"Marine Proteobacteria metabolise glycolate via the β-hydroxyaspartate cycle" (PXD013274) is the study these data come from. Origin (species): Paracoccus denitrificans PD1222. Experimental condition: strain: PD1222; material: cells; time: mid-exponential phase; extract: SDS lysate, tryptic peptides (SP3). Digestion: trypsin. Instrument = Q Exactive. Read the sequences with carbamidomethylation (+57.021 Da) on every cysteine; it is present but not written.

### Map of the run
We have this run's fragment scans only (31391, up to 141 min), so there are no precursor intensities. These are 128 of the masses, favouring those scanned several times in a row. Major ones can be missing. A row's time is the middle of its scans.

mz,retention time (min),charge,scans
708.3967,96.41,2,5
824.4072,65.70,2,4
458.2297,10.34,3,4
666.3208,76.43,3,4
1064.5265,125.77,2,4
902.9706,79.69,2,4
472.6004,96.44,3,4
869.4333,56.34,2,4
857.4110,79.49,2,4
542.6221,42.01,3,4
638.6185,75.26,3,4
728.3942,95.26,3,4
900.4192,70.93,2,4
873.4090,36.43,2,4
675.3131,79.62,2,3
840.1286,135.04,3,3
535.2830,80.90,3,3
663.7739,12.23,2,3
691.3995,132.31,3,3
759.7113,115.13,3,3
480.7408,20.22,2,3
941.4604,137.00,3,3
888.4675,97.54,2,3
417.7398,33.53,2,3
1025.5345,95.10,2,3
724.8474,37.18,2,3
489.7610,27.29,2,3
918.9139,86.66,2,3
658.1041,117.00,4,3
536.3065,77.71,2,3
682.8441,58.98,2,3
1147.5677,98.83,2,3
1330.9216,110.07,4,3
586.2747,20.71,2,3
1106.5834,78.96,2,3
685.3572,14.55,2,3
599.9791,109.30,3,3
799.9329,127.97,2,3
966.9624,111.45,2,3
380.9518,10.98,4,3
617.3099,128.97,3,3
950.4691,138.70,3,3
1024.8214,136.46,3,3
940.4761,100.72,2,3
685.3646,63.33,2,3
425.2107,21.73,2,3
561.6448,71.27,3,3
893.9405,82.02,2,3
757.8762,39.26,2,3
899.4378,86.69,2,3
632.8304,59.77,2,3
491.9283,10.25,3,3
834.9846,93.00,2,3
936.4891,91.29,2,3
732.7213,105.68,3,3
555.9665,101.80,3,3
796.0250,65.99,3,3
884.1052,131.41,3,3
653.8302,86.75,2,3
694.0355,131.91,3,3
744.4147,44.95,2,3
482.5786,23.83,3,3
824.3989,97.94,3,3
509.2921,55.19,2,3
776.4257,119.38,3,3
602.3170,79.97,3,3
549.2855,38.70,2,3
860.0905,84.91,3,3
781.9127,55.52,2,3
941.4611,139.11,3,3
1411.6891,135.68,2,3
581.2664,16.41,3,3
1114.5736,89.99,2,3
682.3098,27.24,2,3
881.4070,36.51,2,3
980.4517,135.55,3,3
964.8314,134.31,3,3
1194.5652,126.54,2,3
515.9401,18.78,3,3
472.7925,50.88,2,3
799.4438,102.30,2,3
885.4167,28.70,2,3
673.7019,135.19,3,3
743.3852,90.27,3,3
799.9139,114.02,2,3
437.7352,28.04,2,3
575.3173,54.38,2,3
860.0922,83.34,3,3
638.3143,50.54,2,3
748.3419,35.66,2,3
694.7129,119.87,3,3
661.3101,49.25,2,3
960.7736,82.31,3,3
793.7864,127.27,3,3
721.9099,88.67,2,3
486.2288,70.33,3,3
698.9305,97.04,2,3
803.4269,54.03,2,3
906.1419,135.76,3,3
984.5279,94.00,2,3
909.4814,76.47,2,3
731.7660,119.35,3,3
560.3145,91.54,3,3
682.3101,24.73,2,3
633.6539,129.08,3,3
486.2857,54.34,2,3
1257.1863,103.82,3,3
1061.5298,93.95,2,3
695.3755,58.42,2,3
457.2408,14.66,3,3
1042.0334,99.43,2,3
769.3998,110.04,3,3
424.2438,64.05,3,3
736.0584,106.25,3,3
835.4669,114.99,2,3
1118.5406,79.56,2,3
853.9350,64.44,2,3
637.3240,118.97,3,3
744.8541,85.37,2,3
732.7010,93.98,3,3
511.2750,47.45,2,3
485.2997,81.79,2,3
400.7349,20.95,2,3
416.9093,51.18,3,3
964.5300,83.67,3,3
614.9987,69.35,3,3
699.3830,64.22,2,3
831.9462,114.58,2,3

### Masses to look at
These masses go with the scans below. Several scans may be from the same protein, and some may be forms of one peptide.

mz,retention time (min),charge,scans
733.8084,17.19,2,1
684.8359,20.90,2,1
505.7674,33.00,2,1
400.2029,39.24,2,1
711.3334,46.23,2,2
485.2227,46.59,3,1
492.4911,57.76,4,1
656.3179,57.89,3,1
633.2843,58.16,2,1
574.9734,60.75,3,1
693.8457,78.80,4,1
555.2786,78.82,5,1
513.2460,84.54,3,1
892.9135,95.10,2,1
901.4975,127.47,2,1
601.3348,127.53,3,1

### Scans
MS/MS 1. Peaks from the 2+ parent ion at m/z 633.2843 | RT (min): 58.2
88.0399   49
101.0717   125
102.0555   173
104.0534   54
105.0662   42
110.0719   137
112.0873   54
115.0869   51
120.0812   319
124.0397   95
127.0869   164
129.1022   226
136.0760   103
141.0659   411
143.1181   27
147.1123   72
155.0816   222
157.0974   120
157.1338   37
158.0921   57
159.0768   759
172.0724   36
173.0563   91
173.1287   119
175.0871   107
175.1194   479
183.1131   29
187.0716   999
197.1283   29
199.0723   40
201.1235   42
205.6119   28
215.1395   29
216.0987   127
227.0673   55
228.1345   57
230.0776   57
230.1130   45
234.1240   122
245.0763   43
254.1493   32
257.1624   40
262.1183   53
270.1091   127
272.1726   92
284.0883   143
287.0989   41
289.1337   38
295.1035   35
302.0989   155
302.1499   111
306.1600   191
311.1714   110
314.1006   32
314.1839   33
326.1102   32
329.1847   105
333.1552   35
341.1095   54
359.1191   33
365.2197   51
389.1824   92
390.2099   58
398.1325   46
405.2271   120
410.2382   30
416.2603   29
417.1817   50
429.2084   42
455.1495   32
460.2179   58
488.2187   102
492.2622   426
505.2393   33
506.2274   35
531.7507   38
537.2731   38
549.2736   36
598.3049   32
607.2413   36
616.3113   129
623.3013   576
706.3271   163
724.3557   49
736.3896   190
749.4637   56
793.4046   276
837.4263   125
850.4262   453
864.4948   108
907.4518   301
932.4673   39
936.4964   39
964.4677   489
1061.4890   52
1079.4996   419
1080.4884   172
First choice: GEDGGGGLMSVMR (confident)
Source protein: coproporphyrinogen oxidase (Pden_1752, A1B2V5)
What each peak is:
m/z 88.04: immonium D
m/z 102.06: immonium E
m/z 104.05: immonium M
m/z 112.09: immonium R-17
m/z 158.09: y1-17
m/z 159.08: a2
m/z 172.07: internal GGG
m/z 173.06: internal DG
m/z 175.12: y1
m/z 187.07: b2
m/z 227.07: internal ED-18
m/z 228.13: internal GGL
m/z 230.08: internal DGG
m/z 245.08: internal ED
m/z 284.09: b3-18
m/z 287.10: internal DGGG
m/z 289.13: y2-17
m/z 302.10: b3
m/z 306.16: y2
m/z 341.11: b4-18
m/z 359.12: b4
m/z 398.13: b5-18
m/z 405.23: y3
m/z 455.15: b6-18
m/z 492.26: y4
m/z 623.30: y5
m/z 736.39: y6
m/z 793.40: y7
m/z 850.43: y8
m/z 907.45: y9
m/z 964.47: y10
m/z 1061.49: y11-18
m/z 1079.50: y11

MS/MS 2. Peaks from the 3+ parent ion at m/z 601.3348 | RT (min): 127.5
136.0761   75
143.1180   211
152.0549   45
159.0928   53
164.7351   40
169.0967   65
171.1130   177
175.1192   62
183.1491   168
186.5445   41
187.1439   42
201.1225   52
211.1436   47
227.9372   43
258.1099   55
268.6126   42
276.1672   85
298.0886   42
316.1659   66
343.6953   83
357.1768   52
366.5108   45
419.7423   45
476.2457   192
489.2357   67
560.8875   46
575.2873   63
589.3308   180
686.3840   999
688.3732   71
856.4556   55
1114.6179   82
First choice: AVGEAFLPAFLPLAETR (confident)
Source protein: coproporphyrinogen oxidase (Pden_1752, A1B2V5)
What each peak is:
m/z 143.12: a2
m/z 169.10: internal PA
m/z 171.11: b2
m/z 175.12: y1
m/z 183.15: internal LP-28
m/z 211.14: internal LP
m/z 258.11: internal GEA
m/z 276.17: y2
m/z 316.17: internal PAF
m/z 343.70: y6^2+
m/z 357.18: b4
m/z 476.25: y4
m/z 575.29: b6
m/z 589.33: y5
m/z 686.38: y6
m/z 688.37: b7
m/z 856.46: b9
m/z 1114.62: y10

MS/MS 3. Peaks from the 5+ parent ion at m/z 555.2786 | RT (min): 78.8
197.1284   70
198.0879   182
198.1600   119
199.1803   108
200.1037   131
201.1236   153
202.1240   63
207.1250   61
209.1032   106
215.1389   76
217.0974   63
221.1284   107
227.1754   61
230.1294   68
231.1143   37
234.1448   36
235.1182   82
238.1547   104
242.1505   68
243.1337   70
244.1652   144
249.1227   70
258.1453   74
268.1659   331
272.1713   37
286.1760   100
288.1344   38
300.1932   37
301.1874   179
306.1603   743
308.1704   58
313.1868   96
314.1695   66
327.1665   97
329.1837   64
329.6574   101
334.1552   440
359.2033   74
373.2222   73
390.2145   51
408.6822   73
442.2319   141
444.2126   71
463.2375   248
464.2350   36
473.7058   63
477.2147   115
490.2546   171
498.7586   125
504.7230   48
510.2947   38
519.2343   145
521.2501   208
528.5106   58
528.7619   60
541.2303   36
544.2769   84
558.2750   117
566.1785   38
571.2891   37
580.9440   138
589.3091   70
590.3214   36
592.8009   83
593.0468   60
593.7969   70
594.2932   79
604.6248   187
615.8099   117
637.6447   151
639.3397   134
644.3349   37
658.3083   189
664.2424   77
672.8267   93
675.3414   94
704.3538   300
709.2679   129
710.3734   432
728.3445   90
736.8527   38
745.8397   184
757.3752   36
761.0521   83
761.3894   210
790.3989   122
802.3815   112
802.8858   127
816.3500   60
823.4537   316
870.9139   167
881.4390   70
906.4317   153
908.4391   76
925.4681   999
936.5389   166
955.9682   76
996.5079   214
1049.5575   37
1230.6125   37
First choice: FWASGISLVAHMQNPHAPAVHMNTR (confident)
Source protein: coproporphyrinogen oxidase (Pden_1752, A1B2V5)
What each peak is:
m/z 201.12: internal IS
m/z 207.13: internal PH-28
m/z 209.10: internal AH
m/z 235.12: internal PH
m/z 258.15: internal SGI
m/z 268.17: internal PAV
m/z 300.19: internal SLV
m/z 306.16: a2
m/z 308.17: internal VAH
m/z 329.18: internal ASGI
m/z 329.66: y5^2+
m/z 334.16: b2
m/z 390.21: y3
m/z 463.24: y8^2+
m/z 498.76: y9^2+
m/z 521.25: y4
m/z 558.28: y10-18^2+
m/z 580.94: y15^3+
m/z 604.62: y16^3+
m/z 615.81: y11^2+
m/z 637.64: y17^3+
m/z 658.31: y5
m/z 672.83: y12^2+
m/z 675.34: y18^3+
m/z 704.35: y19^3+
m/z 728.34: y13-17^2+
m/z 736.85: y13^2+
m/z 757.38: y6
m/z 761.05: y21^3+
m/z 761.39: y21^3+ 13C
m/z 802.38: y14^2+
m/z 802.89: y14^2+ 13C
m/z 870.91: y15^2+
m/z 906.43: y16^2+
m/z 908.44: y8-17
m/z 925.47: y8
m/z 955.97: y17^2+
m/z 996.51: y9
m/z 1230.61: y11
Another precursor seems to contribute: ATLLAEYLSK (2+, m/z 554.82): y2 234.14, b3 286.18, y4 510.29, y5 639.34, y6 710.37, y7 823.45, y8 936.54

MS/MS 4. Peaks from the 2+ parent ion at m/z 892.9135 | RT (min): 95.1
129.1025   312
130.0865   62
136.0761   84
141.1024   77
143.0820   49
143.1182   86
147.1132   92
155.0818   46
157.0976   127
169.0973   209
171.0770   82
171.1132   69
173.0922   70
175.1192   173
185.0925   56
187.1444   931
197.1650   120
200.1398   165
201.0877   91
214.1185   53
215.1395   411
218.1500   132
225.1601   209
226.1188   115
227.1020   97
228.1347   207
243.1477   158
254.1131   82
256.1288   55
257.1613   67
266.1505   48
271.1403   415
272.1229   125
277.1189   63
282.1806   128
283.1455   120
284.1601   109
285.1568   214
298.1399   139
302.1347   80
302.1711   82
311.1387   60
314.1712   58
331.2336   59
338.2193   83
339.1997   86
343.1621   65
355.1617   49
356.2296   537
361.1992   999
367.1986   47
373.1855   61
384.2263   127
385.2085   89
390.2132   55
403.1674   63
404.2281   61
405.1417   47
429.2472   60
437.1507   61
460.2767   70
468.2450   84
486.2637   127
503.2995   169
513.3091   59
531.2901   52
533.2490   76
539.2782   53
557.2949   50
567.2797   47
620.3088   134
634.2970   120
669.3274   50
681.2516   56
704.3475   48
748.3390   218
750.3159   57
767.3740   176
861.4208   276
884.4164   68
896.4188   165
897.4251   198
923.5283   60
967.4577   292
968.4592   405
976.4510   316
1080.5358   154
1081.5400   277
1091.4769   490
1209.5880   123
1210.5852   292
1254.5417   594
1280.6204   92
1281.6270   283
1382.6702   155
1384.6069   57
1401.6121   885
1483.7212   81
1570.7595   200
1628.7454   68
First choice: GVGGIFYDDLNTGDWR (confident)
Source protein: coproporphyrinogen oxidase (Pden_1752, A1B2V5)
What each peak is:
m/z 129.10: a2
m/z 136.08: immonium Y
m/z 157.10: b2
m/z 175.12: y1
m/z 214.12: b3
m/z 228.13: internal GGI
m/z 243.15: a4
m/z 271.14: b4
m/z 343.16: internal DLN
m/z 356.23: a5
m/z 361.20: y2
m/z 384.23: b5
m/z 503.30: a6
m/z 531.29: b6
m/z 533.25: y4
m/z 634.30: y5
m/z 748.34: y6
m/z 861.42: y7
m/z 976.45: y8
m/z 1091.48: y9
m/z 1254.54: y10
m/z 1401.61: y11
m/z 1628.75: y14
Another precursor seems to contribute: TLSTTAELAEFCELAK (2+, m/z 892.44): y1 147.11, b2 215.14, y2 218.15, b3 302.17, y3 331.23, y4 460.28, y5 620.31, b7 704.35, y6 767.37, y7 896.42, y8 967.46, y9 1080.54, y10 1209.59, y11 1280.62

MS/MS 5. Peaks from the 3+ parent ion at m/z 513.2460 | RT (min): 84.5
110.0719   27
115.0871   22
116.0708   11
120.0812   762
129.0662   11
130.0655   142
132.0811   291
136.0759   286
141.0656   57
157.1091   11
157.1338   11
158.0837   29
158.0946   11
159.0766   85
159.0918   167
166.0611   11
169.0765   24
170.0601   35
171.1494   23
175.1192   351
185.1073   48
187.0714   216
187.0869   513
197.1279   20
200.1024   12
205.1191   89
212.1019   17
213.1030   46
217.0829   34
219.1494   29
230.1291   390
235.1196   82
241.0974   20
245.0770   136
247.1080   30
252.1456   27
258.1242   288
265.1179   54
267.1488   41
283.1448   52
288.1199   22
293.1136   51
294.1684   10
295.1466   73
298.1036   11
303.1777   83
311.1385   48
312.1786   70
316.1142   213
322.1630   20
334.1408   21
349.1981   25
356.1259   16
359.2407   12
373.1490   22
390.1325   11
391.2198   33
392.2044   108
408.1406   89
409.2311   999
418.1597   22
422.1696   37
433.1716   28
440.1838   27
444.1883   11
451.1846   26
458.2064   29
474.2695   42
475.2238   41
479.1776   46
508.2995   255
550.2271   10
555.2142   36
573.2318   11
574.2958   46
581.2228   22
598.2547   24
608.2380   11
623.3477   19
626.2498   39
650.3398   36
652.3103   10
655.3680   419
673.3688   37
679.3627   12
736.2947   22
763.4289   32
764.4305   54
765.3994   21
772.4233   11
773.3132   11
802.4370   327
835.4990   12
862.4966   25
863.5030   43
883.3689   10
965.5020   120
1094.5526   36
First choice: AWADEYFFVPHR (confident)
Source protein: coproporphyrinogen oxidase (Pden_1752, A1B2V5)
What each peak is:
m/z 110.07: immonium H
m/z 120.08: immonium F
m/z 136.08: immonium Y
m/z 157.11: y1-18
m/z 158.09: y1-17
m/z 159.08: internal AD-28
m/z 159.09: immonium W
m/z 175.12: y1
m/z 187.07: internal AD
m/z 197.13: internal VP
m/z 205.12: y3^2+
m/z 217.08: internal DE-28
m/z 230.13: a2
m/z 235.12: internal PH
m/z 245.08: internal DE
m/z 258.12: b2
m/z 265.12: internal EY-28
m/z 267.15: internal FF-28
m/z 283.14: internal YF-28
m/z 293.11: internal EY
m/z 294.17: y2-18
m/z 295.15: internal FF
m/z 298.10: internal ADE-18
m/z 311.14: internal YF
m/z 312.18: y2
m/z 316.11: internal ADE
m/z 373.15: internal WAD
m/z 390.13: internal DEY-18
m/z 391.22: y3-18
m/z 392.20: y3-17
m/z 408.14: internal DEY
m/z 409.23: y3
m/z 422.17: internal EYF-18
m/z 440.18: internal EYF
m/z 444.19: b4
m/z 458.21: internal YFF
m/z 479.18: internal ADEY
m/z 508.30: y4
m/z 573.23: b5
m/z 655.37: y5
m/z 736.29: b6
m/z 802.44: y6
m/z 883.37: b7
m/z 965.50: y7
m/z 1094.55: y8
Another precursor seems to contribute: RFGFAALVVVGDQR (3+, m/z 512.29): y2 303.18, y4 475.22, y5 574.30, b6 650.34, b7 763.43, b8 862.50

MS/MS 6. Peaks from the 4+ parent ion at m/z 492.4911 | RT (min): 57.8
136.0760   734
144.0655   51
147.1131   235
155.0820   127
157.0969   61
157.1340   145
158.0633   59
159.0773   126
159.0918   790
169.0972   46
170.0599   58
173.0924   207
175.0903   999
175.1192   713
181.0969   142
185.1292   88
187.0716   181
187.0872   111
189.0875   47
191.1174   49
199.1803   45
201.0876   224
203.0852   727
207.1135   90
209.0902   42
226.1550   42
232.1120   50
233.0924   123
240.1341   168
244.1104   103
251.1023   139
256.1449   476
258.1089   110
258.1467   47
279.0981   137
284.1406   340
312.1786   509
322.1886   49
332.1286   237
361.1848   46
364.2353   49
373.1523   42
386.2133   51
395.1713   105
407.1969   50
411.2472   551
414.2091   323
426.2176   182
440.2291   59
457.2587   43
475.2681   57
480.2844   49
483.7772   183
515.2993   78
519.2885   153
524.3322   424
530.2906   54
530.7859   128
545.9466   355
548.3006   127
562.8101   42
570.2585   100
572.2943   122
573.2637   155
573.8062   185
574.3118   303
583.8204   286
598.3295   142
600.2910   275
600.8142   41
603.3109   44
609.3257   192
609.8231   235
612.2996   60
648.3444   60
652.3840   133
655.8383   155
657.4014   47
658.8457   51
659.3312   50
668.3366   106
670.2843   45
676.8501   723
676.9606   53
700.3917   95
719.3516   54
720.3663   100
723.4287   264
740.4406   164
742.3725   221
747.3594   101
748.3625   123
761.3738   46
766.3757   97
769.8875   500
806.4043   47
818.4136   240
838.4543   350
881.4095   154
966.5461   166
First choice: MAEPWGEAEKDAQLVHR (confident)
Source protein: coproporphyrinogen oxidase (Pden_1752, A1B2V5)
What each peak is:
m/z 159.08: internal GE-28
m/z 159.09: immonium W
m/z 173.09: internal AE-28
m/z 175.09: a2
m/z 175.12: y1
m/z 187.07: internal GE
m/z 201.09: internal AE
m/z 203.09: b2
m/z 240.13: internal EK-18
m/z 244.11: internal WG
m/z 256.14: internal PW-28
m/z 258.11: internal GEA
m/z 258.15: internal EK
m/z 284.14: internal PW
m/z 312.18: y2
m/z 332.13: b3
m/z 373.15: internal WGE
m/z 411.25: y3
m/z 475.27: y8-17^2+
m/z 483.78: y8^2+
m/z 524.33: y4
m/z 545.95: y14^3+
m/z 548.30: y9^2+
m/z 583.82: y10^2+
m/z 648.34: y11^2+
m/z 652.38: y5
m/z 668.34: y12-17^2+
m/z 670.28: internal PWGEAE
m/z 676.85: y12^2+
m/z 723.43: y6
m/z 761.37: y13-17^2+
m/z 769.89: y13^2+
m/z 818.41: y14^2+
m/z 838.45: y7
m/z 966.55: y8

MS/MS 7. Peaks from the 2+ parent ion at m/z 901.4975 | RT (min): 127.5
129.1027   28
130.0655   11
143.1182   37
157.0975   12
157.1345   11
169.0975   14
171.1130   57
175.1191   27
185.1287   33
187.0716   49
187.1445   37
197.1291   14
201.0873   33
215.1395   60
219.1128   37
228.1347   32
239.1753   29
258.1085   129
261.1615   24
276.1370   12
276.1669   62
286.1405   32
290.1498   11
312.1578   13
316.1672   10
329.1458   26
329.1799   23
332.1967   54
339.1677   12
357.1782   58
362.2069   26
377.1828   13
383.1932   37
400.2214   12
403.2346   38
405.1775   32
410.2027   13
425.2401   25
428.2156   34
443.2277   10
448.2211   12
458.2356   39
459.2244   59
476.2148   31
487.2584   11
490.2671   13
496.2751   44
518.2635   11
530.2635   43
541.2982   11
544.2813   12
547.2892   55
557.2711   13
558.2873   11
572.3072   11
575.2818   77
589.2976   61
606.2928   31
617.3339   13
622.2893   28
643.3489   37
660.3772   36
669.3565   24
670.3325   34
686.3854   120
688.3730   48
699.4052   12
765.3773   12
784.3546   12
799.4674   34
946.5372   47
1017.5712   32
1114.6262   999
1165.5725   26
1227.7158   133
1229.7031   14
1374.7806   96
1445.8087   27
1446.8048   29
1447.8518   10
Same neutral mass as scan 2, at another charge and at about the same time. The peaks in common include that scan's b2, b4, b6, b7, y1, y2, y6 and y10.
First choice: AVGEAFLPAFLPLAETR (confident)
Source protein: coproporphyrinogen oxidase (Pden_1752, A1B2V5)
What each peak is:
m/z 129.10: internal VG-28
m/z 143.12: a2
m/z 157.10: internal VG
m/z 157.13: internal LA-28
m/z 169.10: internal PA
m/z 171.11: b2
m/z 175.12: y1
m/z 185.13: internal LA
m/z 187.07: internal GE
m/z 201.09: internal EA
m/z 219.11: internal AF
m/z 228.13: b3
m/z 258.11: internal GEA
m/z 261.16: internal FL
m/z 276.17: y2
m/z 286.14: internal VGE
m/z 316.17: internal PAF
m/z 329.18: a4
m/z 332.20: internal AFL
m/z 339.17: b4-18
m/z 357.18: b4
m/z 400.22: a5
m/z 405.18: internal GEAF
m/z 410.20: b5-18
m/z 428.22: b5
m/z 458.24: y4-18
m/z 459.22: y4-17
m/z 547.29: a6
m/z 557.27: b6-18
m/z 572.31: y5-17
m/z 575.28: b6
m/z 660.38: a7
m/z 669.36: y6-17
m/z 686.39: y6
m/z 688.37: b7
m/z 799.47: y7
m/z 946.54: y8
m/z 1017.57: y9
m/z 1114.63: y10
m/z 1227.72: y11
m/z 1374.78: y12
m/z 1445.81: y13
m/z 1446.80: y13 13C

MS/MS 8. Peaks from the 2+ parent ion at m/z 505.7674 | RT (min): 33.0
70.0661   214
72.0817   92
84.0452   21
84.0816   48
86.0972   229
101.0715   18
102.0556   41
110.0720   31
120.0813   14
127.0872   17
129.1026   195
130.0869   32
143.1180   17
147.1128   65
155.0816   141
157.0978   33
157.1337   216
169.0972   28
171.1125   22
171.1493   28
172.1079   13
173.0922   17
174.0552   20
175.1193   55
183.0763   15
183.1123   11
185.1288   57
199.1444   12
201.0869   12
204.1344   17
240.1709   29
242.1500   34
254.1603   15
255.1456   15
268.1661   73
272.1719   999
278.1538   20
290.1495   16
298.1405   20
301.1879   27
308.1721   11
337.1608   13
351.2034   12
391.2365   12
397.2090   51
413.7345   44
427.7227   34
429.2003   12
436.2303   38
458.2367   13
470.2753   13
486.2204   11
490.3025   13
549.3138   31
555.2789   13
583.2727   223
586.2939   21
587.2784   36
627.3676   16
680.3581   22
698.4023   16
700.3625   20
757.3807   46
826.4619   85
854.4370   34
First choice: GVPGIEADPR (confident)
Source protein: coproporphyrinogen oxidase (Pden_1752, A1B2V5)
What each peak is:
m/z 70.07: immonium P
m/z 72.08: immonium V
m/z 84.05: immonium E-18
m/z 86.10: immonium L/I
m/z 102.06: immonium E
m/z 127.09: internal PG-28
m/z 129.10: a2
m/z 143.12: internal GI-28
m/z 155.08: internal PG
m/z 157.10: b2
m/z 171.11: internal GI
m/z 173.09: internal EA-28
m/z 175.12: y1
m/z 183.08: internal EA-18
m/z 201.09: internal EA
m/z 254.16: y2-18
m/z 255.15: y2-17
m/z 268.17: internal PGI
m/z 272.17: y2
m/z 397.21: internal PGIE
m/z 427.72: y8^2+
m/z 429.20: internal IEAD
m/z 458.24: y4
m/z 583.27: internal PGIEAD
m/z 587.28: y5
m/z 700.36: y6
m/z 757.38: y7
m/z 854.44: y8
Another precursor seems to contribute: ALGAAHVLMK (2+, m/z 505.79): y1 147.11, b2 185.13, b3 242.15, y2 278.15, y3 391.24, y4 490.30, y5 627.37, y6 698.40, y8 826.46

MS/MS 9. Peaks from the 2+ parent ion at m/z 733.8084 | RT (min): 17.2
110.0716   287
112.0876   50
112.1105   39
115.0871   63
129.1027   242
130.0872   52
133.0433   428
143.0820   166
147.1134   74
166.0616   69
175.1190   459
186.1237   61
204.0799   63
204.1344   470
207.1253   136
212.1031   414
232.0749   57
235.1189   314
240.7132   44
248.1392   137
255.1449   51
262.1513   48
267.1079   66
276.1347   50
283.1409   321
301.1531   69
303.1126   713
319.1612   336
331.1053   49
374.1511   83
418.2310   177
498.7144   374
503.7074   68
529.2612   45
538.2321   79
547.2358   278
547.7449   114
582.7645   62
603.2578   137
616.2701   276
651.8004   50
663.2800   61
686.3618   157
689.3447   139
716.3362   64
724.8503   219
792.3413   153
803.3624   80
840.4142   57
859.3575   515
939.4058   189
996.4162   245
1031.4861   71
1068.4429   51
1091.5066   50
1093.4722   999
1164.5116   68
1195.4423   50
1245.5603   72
First choice: AACAPHGADYYDR (confident)
Source protein: coproporphyrinogen oxidase (Pden_1752, A1B2V5)
What each peak is:
m/z 110.07: immonium H
m/z 112.09: immonium R-17
m/z 115.09: a2
m/z 133.04: immonium C(cam)
m/z 143.08: b2
m/z 175.12: y1
m/z 204.08: internal AC-28
m/z 207.13: internal PH-28
m/z 232.07: internal AC
m/z 235.12: internal PH
m/z 303.11: b3
m/z 374.15: b4
m/z 498.71: y8^2+
m/z 538.23: y9-18^2+
m/z 547.24: y9^2+
m/z 582.76: y10^2+
m/z 616.27: y4
m/z 859.36: y7
m/z 996.42: y8
m/z 1093.47: y9
m/z 1164.51: y10

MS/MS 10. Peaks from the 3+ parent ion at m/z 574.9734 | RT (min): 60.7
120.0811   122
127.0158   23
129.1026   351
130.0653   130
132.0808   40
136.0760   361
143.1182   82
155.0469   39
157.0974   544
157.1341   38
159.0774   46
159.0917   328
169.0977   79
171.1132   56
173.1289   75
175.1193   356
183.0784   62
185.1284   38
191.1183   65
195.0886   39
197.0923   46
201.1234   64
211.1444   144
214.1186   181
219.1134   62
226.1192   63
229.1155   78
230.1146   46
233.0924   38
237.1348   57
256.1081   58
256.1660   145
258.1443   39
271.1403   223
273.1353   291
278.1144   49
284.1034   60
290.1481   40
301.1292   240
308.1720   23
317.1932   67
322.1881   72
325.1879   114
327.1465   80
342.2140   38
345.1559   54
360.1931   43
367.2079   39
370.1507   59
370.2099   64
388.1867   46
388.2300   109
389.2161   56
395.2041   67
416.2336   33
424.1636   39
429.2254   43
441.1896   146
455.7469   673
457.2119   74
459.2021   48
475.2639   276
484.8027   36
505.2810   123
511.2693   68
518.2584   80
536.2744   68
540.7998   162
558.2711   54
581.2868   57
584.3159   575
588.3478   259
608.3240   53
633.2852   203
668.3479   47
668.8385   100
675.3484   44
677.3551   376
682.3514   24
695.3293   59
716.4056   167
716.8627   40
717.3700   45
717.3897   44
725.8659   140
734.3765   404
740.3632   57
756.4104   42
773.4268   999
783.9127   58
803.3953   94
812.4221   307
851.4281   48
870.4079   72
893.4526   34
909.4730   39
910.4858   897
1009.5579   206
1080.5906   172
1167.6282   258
First choice: VGVNWSAVHGQLSAAAR (confident)
Source protein: coproporphyrinogen oxidase (Pden_1752, A1B2V5)
What each peak is:
m/z 129.10: a2
m/z 143.12: internal AV-28
m/z 157.10: b2
m/z 159.08: internal SA
m/z 159.09: immonium W
m/z 171.11: internal AV
m/z 173.13: internal LS-28
m/z 175.12: y1
m/z 195.09: internal HG
m/z 201.12: internal LS
m/z 214.12: internal VN
m/z 230.11: internal SAA
m/z 237.13: internal VH
m/z 256.17: b3
m/z 258.14: internal SAV
m/z 271.14: internal GVN
m/z 273.14: internal NW-28
m/z 301.13: internal NW
m/z 308.17: internal AVH
m/z 317.19: y3
m/z 327.15: internal WSA-18
m/z 342.21: a4
m/z 345.16: internal WSA
m/z 370.21: b4
m/z 388.23: y4
m/z 395.20: internal SAVH
m/z 455.75: y9^2+
m/z 459.20: internal NWSA
m/z 475.26: y5
m/z 505.28: y10^2+
m/z 540.80: y11^2+
m/z 584.32: y12^2+
m/z 588.35: y6
m/z 668.35: b13^2+
m/z 668.84: y13-17^2+
m/z 677.36: y13^2+
m/z 716.41: y7
m/z 725.87: y14-17^2+
m/z 734.38: y14^2+
m/z 773.43: y8
m/z 783.91: y15^2+
m/z 812.42: y16^2+
m/z 893.45: y9-17
m/z 910.49: y9
m/z 1009.56: y10
m/z 1080.59: y11
m/z 1167.63: y12

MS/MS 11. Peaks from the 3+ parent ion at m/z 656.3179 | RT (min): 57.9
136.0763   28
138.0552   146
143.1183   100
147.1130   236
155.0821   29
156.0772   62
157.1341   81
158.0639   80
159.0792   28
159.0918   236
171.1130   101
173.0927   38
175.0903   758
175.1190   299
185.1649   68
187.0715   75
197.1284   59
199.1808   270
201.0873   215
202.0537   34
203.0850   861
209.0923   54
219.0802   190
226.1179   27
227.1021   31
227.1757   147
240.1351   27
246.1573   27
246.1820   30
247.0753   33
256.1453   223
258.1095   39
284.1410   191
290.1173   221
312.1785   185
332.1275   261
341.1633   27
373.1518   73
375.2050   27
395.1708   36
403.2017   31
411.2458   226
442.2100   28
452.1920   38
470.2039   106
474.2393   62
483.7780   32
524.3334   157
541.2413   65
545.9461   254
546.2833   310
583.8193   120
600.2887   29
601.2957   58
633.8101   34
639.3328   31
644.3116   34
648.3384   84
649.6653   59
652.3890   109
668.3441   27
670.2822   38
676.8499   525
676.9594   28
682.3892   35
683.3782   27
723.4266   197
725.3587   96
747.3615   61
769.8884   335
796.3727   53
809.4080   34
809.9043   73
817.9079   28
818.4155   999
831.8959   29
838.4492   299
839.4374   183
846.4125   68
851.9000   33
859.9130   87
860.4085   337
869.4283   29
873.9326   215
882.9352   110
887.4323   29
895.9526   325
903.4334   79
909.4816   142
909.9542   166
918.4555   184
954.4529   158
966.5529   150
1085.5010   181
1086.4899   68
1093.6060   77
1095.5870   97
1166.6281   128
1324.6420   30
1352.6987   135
The same neutral mass as scan 6, at another charge and at about the same time. Shared peaks include that scan's y8, y8^2+, y10^2+, y11^2+, y12^2+, y13^2+, y14^2+ and y14^3+.
First choice: MAEPWGEAEKDAQLVHR (confident)
Source protein: coproporphyrinogen oxidase (Pden_1752, A1B2V5)
What each peak is:
m/z 159.09: immonium W
m/z 173.09: internal AE-28
m/z 175.09: a2
m/z 175.12: y1
m/z 187.07: internal GE
m/z 201.09: internal AE
m/z 203.09: b2
m/z 209.09: internal EP-18
m/z 227.10: internal EP
m/z 256.15: internal PW-28
m/z 258.11: internal GEA
m/z 284.14: internal PW
m/z 312.18: y2
m/z 332.13: b3
m/z 341.16: internal PWG
m/z 373.15: internal WGE
m/z 411.25: y3
m/z 470.20: internal EPWG
m/z 483.78: y8^2+
m/z 524.33: y4
m/z 541.24: internal PWGEA
m/z 545.95: y14^3+
m/z 546.28: y14^3+ 13C
m/z 583.82: y10^2+
m/z 639.33: y11-18^2+
m/z 648.34: y11^2+
m/z 652.39: y5
m/z 670.28: internal PWGEAE
m/z 676.85: y12^2+
m/z 723.43: y6
m/z 769.89: y13^2+
m/z 809.41: y14-18^2+
m/z 809.90: y14-17^2+
m/z 818.42: y14^2+
m/z 838.45: y7
m/z 873.93: y15-18^2+
m/z 882.94: y15^2+
m/z 918.46: y16^2+
m/z 966.55: y8
m/z 1095.59: y9
m/z 1166.63: y10
m/z 1352.70: y12

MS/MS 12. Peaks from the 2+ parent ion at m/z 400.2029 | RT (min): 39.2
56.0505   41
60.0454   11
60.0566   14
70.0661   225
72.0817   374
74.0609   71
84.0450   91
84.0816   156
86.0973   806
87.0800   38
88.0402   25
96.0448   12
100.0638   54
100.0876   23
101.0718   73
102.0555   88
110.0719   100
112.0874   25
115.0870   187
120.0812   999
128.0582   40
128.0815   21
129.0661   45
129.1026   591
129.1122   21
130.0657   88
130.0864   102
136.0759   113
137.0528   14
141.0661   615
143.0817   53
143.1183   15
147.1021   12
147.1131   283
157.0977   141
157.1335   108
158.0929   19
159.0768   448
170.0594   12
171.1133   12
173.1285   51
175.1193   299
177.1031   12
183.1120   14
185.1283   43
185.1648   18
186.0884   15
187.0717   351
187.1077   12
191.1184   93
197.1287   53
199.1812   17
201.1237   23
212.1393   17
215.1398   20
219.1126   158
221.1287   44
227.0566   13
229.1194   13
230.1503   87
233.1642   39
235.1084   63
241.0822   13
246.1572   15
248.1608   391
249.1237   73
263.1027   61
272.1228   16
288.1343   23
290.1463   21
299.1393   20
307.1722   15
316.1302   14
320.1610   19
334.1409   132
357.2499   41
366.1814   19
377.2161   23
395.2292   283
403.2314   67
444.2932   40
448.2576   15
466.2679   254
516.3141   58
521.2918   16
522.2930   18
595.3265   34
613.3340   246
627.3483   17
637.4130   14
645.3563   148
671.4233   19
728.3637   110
First choice: ADFAFTK (confident)
Source protein: coproporphyrinogen oxidase (Pden_1752, A1B2V5)
What each peak is:
m/z 74.06: immonium T
m/z 84.08: immonium K-17
m/z 88.04: immonium D
m/z 120.08: immonium F
m/z 129.10: y1-18
m/z 130.09: y1-17
m/z 147.11: y1
m/z 159.08: a2
m/z 187.07: b2
m/z 230.15: y2-18
m/z 248.16: y2
m/z 307.17: y5^2+
m/z 316.13: b3-18
m/z 320.16: internal AFT
m/z 334.14: b3
m/z 366.18: internal FAF
m/z 377.22: y3-18
m/z 395.23: y3
m/z 448.26: y4-18
m/z 466.27: y4
m/z 595.33: y5-18
m/z 613.33: y5
m/z 728.36: y6

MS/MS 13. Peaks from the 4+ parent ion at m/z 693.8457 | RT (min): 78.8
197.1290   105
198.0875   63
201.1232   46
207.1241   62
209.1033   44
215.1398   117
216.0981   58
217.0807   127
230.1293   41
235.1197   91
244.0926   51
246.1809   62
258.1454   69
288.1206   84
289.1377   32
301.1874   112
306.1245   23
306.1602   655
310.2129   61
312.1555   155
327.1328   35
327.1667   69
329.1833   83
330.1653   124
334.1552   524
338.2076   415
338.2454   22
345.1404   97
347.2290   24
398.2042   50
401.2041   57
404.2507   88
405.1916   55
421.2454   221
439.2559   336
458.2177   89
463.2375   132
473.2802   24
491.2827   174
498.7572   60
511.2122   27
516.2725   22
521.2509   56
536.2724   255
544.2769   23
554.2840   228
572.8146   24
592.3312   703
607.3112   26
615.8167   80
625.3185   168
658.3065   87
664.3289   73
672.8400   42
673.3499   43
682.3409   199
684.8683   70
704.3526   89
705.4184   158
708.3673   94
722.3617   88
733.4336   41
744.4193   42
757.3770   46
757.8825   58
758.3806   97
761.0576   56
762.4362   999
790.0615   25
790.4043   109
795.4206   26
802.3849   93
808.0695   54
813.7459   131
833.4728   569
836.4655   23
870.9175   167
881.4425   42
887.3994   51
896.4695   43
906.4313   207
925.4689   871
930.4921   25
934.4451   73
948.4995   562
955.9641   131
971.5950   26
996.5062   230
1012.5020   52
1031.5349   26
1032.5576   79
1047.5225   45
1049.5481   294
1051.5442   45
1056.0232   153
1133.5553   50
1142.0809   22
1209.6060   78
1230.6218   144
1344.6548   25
Same neutral mass as scan 3, at another charge and at about the same time. Shared peaks include scan 3's y11^2+, y12^2+, y14^2+, y15^2+, y16^2+, y17^2+, y19^3+ and y21^3+.
First choice: FWASGISLVAHMQNPHAPAVHMNTR (confident)
Source protein: coproporphyrinogen oxidase (Pden_1752, A1B2V5)
What each peak is:
m/z 198.09: internal ASG-18
m/z 216.10: internal ASG
m/z 258.15: internal SGI
m/z 306.16: a2
m/z 329.18: internal ASGI
m/z 334.16: b2
m/z 405.19: b3
m/z 463.24: y8^2+
m/z 498.76: y9^2+
m/z 511.21: internal HMQN
m/z 521.25: y4
m/z 615.82: y11^2+
m/z 658.31: y5
m/z 664.33: y12-17^2+
m/z 672.84: y12^2+
m/z 704.35: y19^3+
m/z 757.38: y6
m/z 761.06: y21^3+
m/z 790.06: y22^3+
m/z 802.38: y14^2+
m/z 813.75: y23^3+
m/z 870.92: y15^2+
m/z 906.43: y16^2+
m/z 925.47: y8
m/z 955.96: y17^2+
m/z 996.51: y9
m/z 1012.50: y18^2+
m/z 1032.56: b10
m/z 1047.52: y19-17^2+
m/z 1056.02: y19^2+
m/z 1133.56: y10
m/z 1230.62: y11
m/z 1344.65: y12

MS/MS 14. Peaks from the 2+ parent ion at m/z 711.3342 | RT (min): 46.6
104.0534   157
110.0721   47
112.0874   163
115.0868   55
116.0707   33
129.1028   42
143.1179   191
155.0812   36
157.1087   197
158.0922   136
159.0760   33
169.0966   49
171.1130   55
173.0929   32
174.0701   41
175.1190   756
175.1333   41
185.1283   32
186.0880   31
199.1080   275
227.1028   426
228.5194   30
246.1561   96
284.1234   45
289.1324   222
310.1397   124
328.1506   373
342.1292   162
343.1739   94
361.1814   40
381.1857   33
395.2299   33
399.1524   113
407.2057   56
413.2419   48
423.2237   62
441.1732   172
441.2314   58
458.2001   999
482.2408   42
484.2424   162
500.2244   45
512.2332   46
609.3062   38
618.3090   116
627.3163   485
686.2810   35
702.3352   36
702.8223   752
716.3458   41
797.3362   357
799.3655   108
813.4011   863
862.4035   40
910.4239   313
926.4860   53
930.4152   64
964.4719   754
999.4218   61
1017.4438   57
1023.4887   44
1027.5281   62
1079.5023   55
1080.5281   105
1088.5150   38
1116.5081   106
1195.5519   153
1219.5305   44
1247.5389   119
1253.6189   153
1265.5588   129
Compared with scan 1, the neutral mass is about 156.10 Da heavier. Shared peaks include scan 1's y1, y10 and y11. Shifted by that mass: scan 1's b2 to 343.17 (b3 here), b3 to 458.20 (b4 here).
First choice: RGEDGGGGLMSVMR (confident)
Source protein: coproporphyrinogen oxidase (Pden_1752, A1B2V5)
What each peak is:
m/z 104.05: immonium M
m/z 112.09: immonium R-17
m/z 143.12: internal GL-28
m/z 157.11: y1-18
m/z 158.09: y1-17
m/z 171.11: internal GL
m/z 175.12: y1
m/z 289.13: y2-17
m/z 343.17: b3
m/z 441.17: b4-17
m/z 458.20: b4
m/z 500.22: b11-18^2+
m/z 686.28: b8
m/z 702.34: precursor-18^2+
m/z 702.82: precursor-17^2+
m/z 799.37: b9
m/z 930.42: b10
m/z 964.47: y10
m/z 999.42: b11-18
m/z 1017.44: b11
m/z 1079.50: y11
m/z 1088.52: a12
m/z 1116.51: b12
m/z 1247.54: b13
m/z 1265.56: y13

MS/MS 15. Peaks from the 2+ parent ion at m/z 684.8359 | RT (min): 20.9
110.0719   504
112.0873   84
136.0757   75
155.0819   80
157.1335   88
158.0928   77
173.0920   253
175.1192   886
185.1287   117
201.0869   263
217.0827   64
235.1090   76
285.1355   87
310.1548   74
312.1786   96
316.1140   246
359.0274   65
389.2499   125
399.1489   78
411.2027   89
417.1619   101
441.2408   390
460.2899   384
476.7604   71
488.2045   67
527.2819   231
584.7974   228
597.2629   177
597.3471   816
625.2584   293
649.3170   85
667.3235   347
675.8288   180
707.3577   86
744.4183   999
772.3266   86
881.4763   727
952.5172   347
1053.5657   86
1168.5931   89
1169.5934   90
First choice: AEDTAHFHATLR (confident)
Source protein: coproporphyrinogen oxidase (Pden_1752, A1B2V5)
What each peak is:
m/z 110.07: immonium H
m/z 112.09: immonium R-17
m/z 158.09: y1-17
m/z 173.09: a2
m/z 175.12: y1
m/z 201.09: b2
m/z 217.08: internal DT
m/z 285.14: internal HF
m/z 316.11: b3
m/z 389.25: y3
m/z 399.15: b4-18
m/z 417.16: b4
m/z 441.24: y7^2+
m/z 460.29: y4
m/z 476.76: y8^2+
m/z 488.20: b5
m/z 527.28: y9^2+
m/z 584.80: y10^2+
m/z 597.26: a6
m/z 597.35: y5
m/z 625.26: b6
m/z 649.32: y11^2+
m/z 675.83: precursor-18^2+
m/z 744.42: y6
m/z 772.33: b7
m/z 881.48: y7
m/z 952.52: y8
m/z 1053.57: y9
m/z 1168.59: y10
m/z 1169.59: y10 13C

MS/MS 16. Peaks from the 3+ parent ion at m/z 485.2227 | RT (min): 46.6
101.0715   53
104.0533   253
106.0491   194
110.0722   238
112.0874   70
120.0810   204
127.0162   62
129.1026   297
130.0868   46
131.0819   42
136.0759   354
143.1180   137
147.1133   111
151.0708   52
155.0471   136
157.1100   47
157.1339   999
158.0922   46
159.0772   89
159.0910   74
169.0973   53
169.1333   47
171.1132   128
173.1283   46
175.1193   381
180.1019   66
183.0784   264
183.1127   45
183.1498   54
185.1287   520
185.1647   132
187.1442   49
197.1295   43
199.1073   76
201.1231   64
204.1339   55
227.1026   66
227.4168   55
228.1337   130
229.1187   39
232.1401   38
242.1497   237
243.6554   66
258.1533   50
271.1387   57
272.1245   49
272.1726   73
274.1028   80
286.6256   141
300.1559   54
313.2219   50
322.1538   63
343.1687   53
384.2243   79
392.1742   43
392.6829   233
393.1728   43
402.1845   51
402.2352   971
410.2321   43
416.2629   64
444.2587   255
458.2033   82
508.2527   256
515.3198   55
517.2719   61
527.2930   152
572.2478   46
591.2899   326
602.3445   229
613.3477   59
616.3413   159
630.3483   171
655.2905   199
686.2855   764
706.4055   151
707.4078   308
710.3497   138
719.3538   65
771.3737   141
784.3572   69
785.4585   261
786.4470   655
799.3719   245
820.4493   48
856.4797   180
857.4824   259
Relative to scan 14, this peptide measures about 31.99 Da heavier. Shared peaks include that scan's b3, b4, b8, b9 and y1.
First choice: RGEDGGGGLM(ox)SVM(ox)R (confident)
Source protein: coproporphyrinogen oxidase (Pden_1752, A1B2V5)
What each peak is:
m/z 104.05: immonium M
m/z 112.09: immonium R-17
m/z 157.11: y1-18
m/z 158.09: y1-17
m/z 175.12: y1
m/z 286.63: b6^2+
m/z 322.15: y2
m/z 343.17: b3
m/z 444.26: y4-64
m/z 458.20: b4
m/z 508.25: y4
m/z 572.25: b6
m/z 591.29: y5-64
m/z 655.29: y5
m/z 686.29: b8
m/z 771.37: a9
m/z 799.37: b9

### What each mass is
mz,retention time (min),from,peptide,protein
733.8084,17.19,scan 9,AACAPHGADYYDR,coproporphyrinogen oxidase (A1B2V5)
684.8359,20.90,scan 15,AEDTAHFHATLR,coproporphyrinogen oxidase (A1B2V5)
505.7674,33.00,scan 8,GVPGIEADPR,coproporphyrinogen oxidase (A1B2V5)
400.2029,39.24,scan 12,ADFAFTK,coproporphyrinogen oxidase (A1B2V5)
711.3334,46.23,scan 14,RGEDGGGGLMSVMR,coproporphyrinogen oxidase (A1B2V5)
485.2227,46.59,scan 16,RGEDGGGGLM(ox)SVM(ox)R,coproporphyrinogen oxidase (A1B2V5)
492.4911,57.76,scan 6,MAEPWGEAEKDAQLVHR,coproporphyrinogen oxidase (A1B2V5)
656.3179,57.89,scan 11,MAEPWGEAEKDAQLVHR,coproporphyrinogen oxidase (A1B2V5)
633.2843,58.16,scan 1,GEDGGGGLMSVMR,coproporphyrinogen oxidase (A1B2V5)
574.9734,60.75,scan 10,VGVNWSAVHGQLSAAAR,coproporphyrinogen oxidase (A1B2V5)
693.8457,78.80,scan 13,FWASGISLVAHMQNPHAPAVHMNTR,coproporphyrinogen oxidase (A1B2V5)
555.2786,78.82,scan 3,FWASGISLVAHMQNPHAPAVHMNTR,coproporphyrinogen oxidase (A1B2V5)
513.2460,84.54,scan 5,AWADEYFFVPHR,coproporphyrinogen oxidase (A1B2V5)
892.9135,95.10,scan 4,GVGGIFYDDLNTGDWR,coproporphyrinogen oxidase (A1B2V5)
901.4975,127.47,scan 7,AVGEAFLPAFLPLAETR,coproporphyrinogen oxidase (A1B2V5)
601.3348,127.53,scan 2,AVGEAFLPAFLPLAETR,coproporphyrinogen oxidase (A1B2V5)

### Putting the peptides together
- Scans 1, 2, 3, 4, 5, 6, 7, 8, 9, 10, 11, 12, 13, 14, 15 and 16: 12 peptides of coproporphyrinogen oxidase (Pden_1752, A1B2V5). These scans cover residues 48-61, 69-85, 92-126, 149-173, 176-187 and 192-248 of its 286 residues.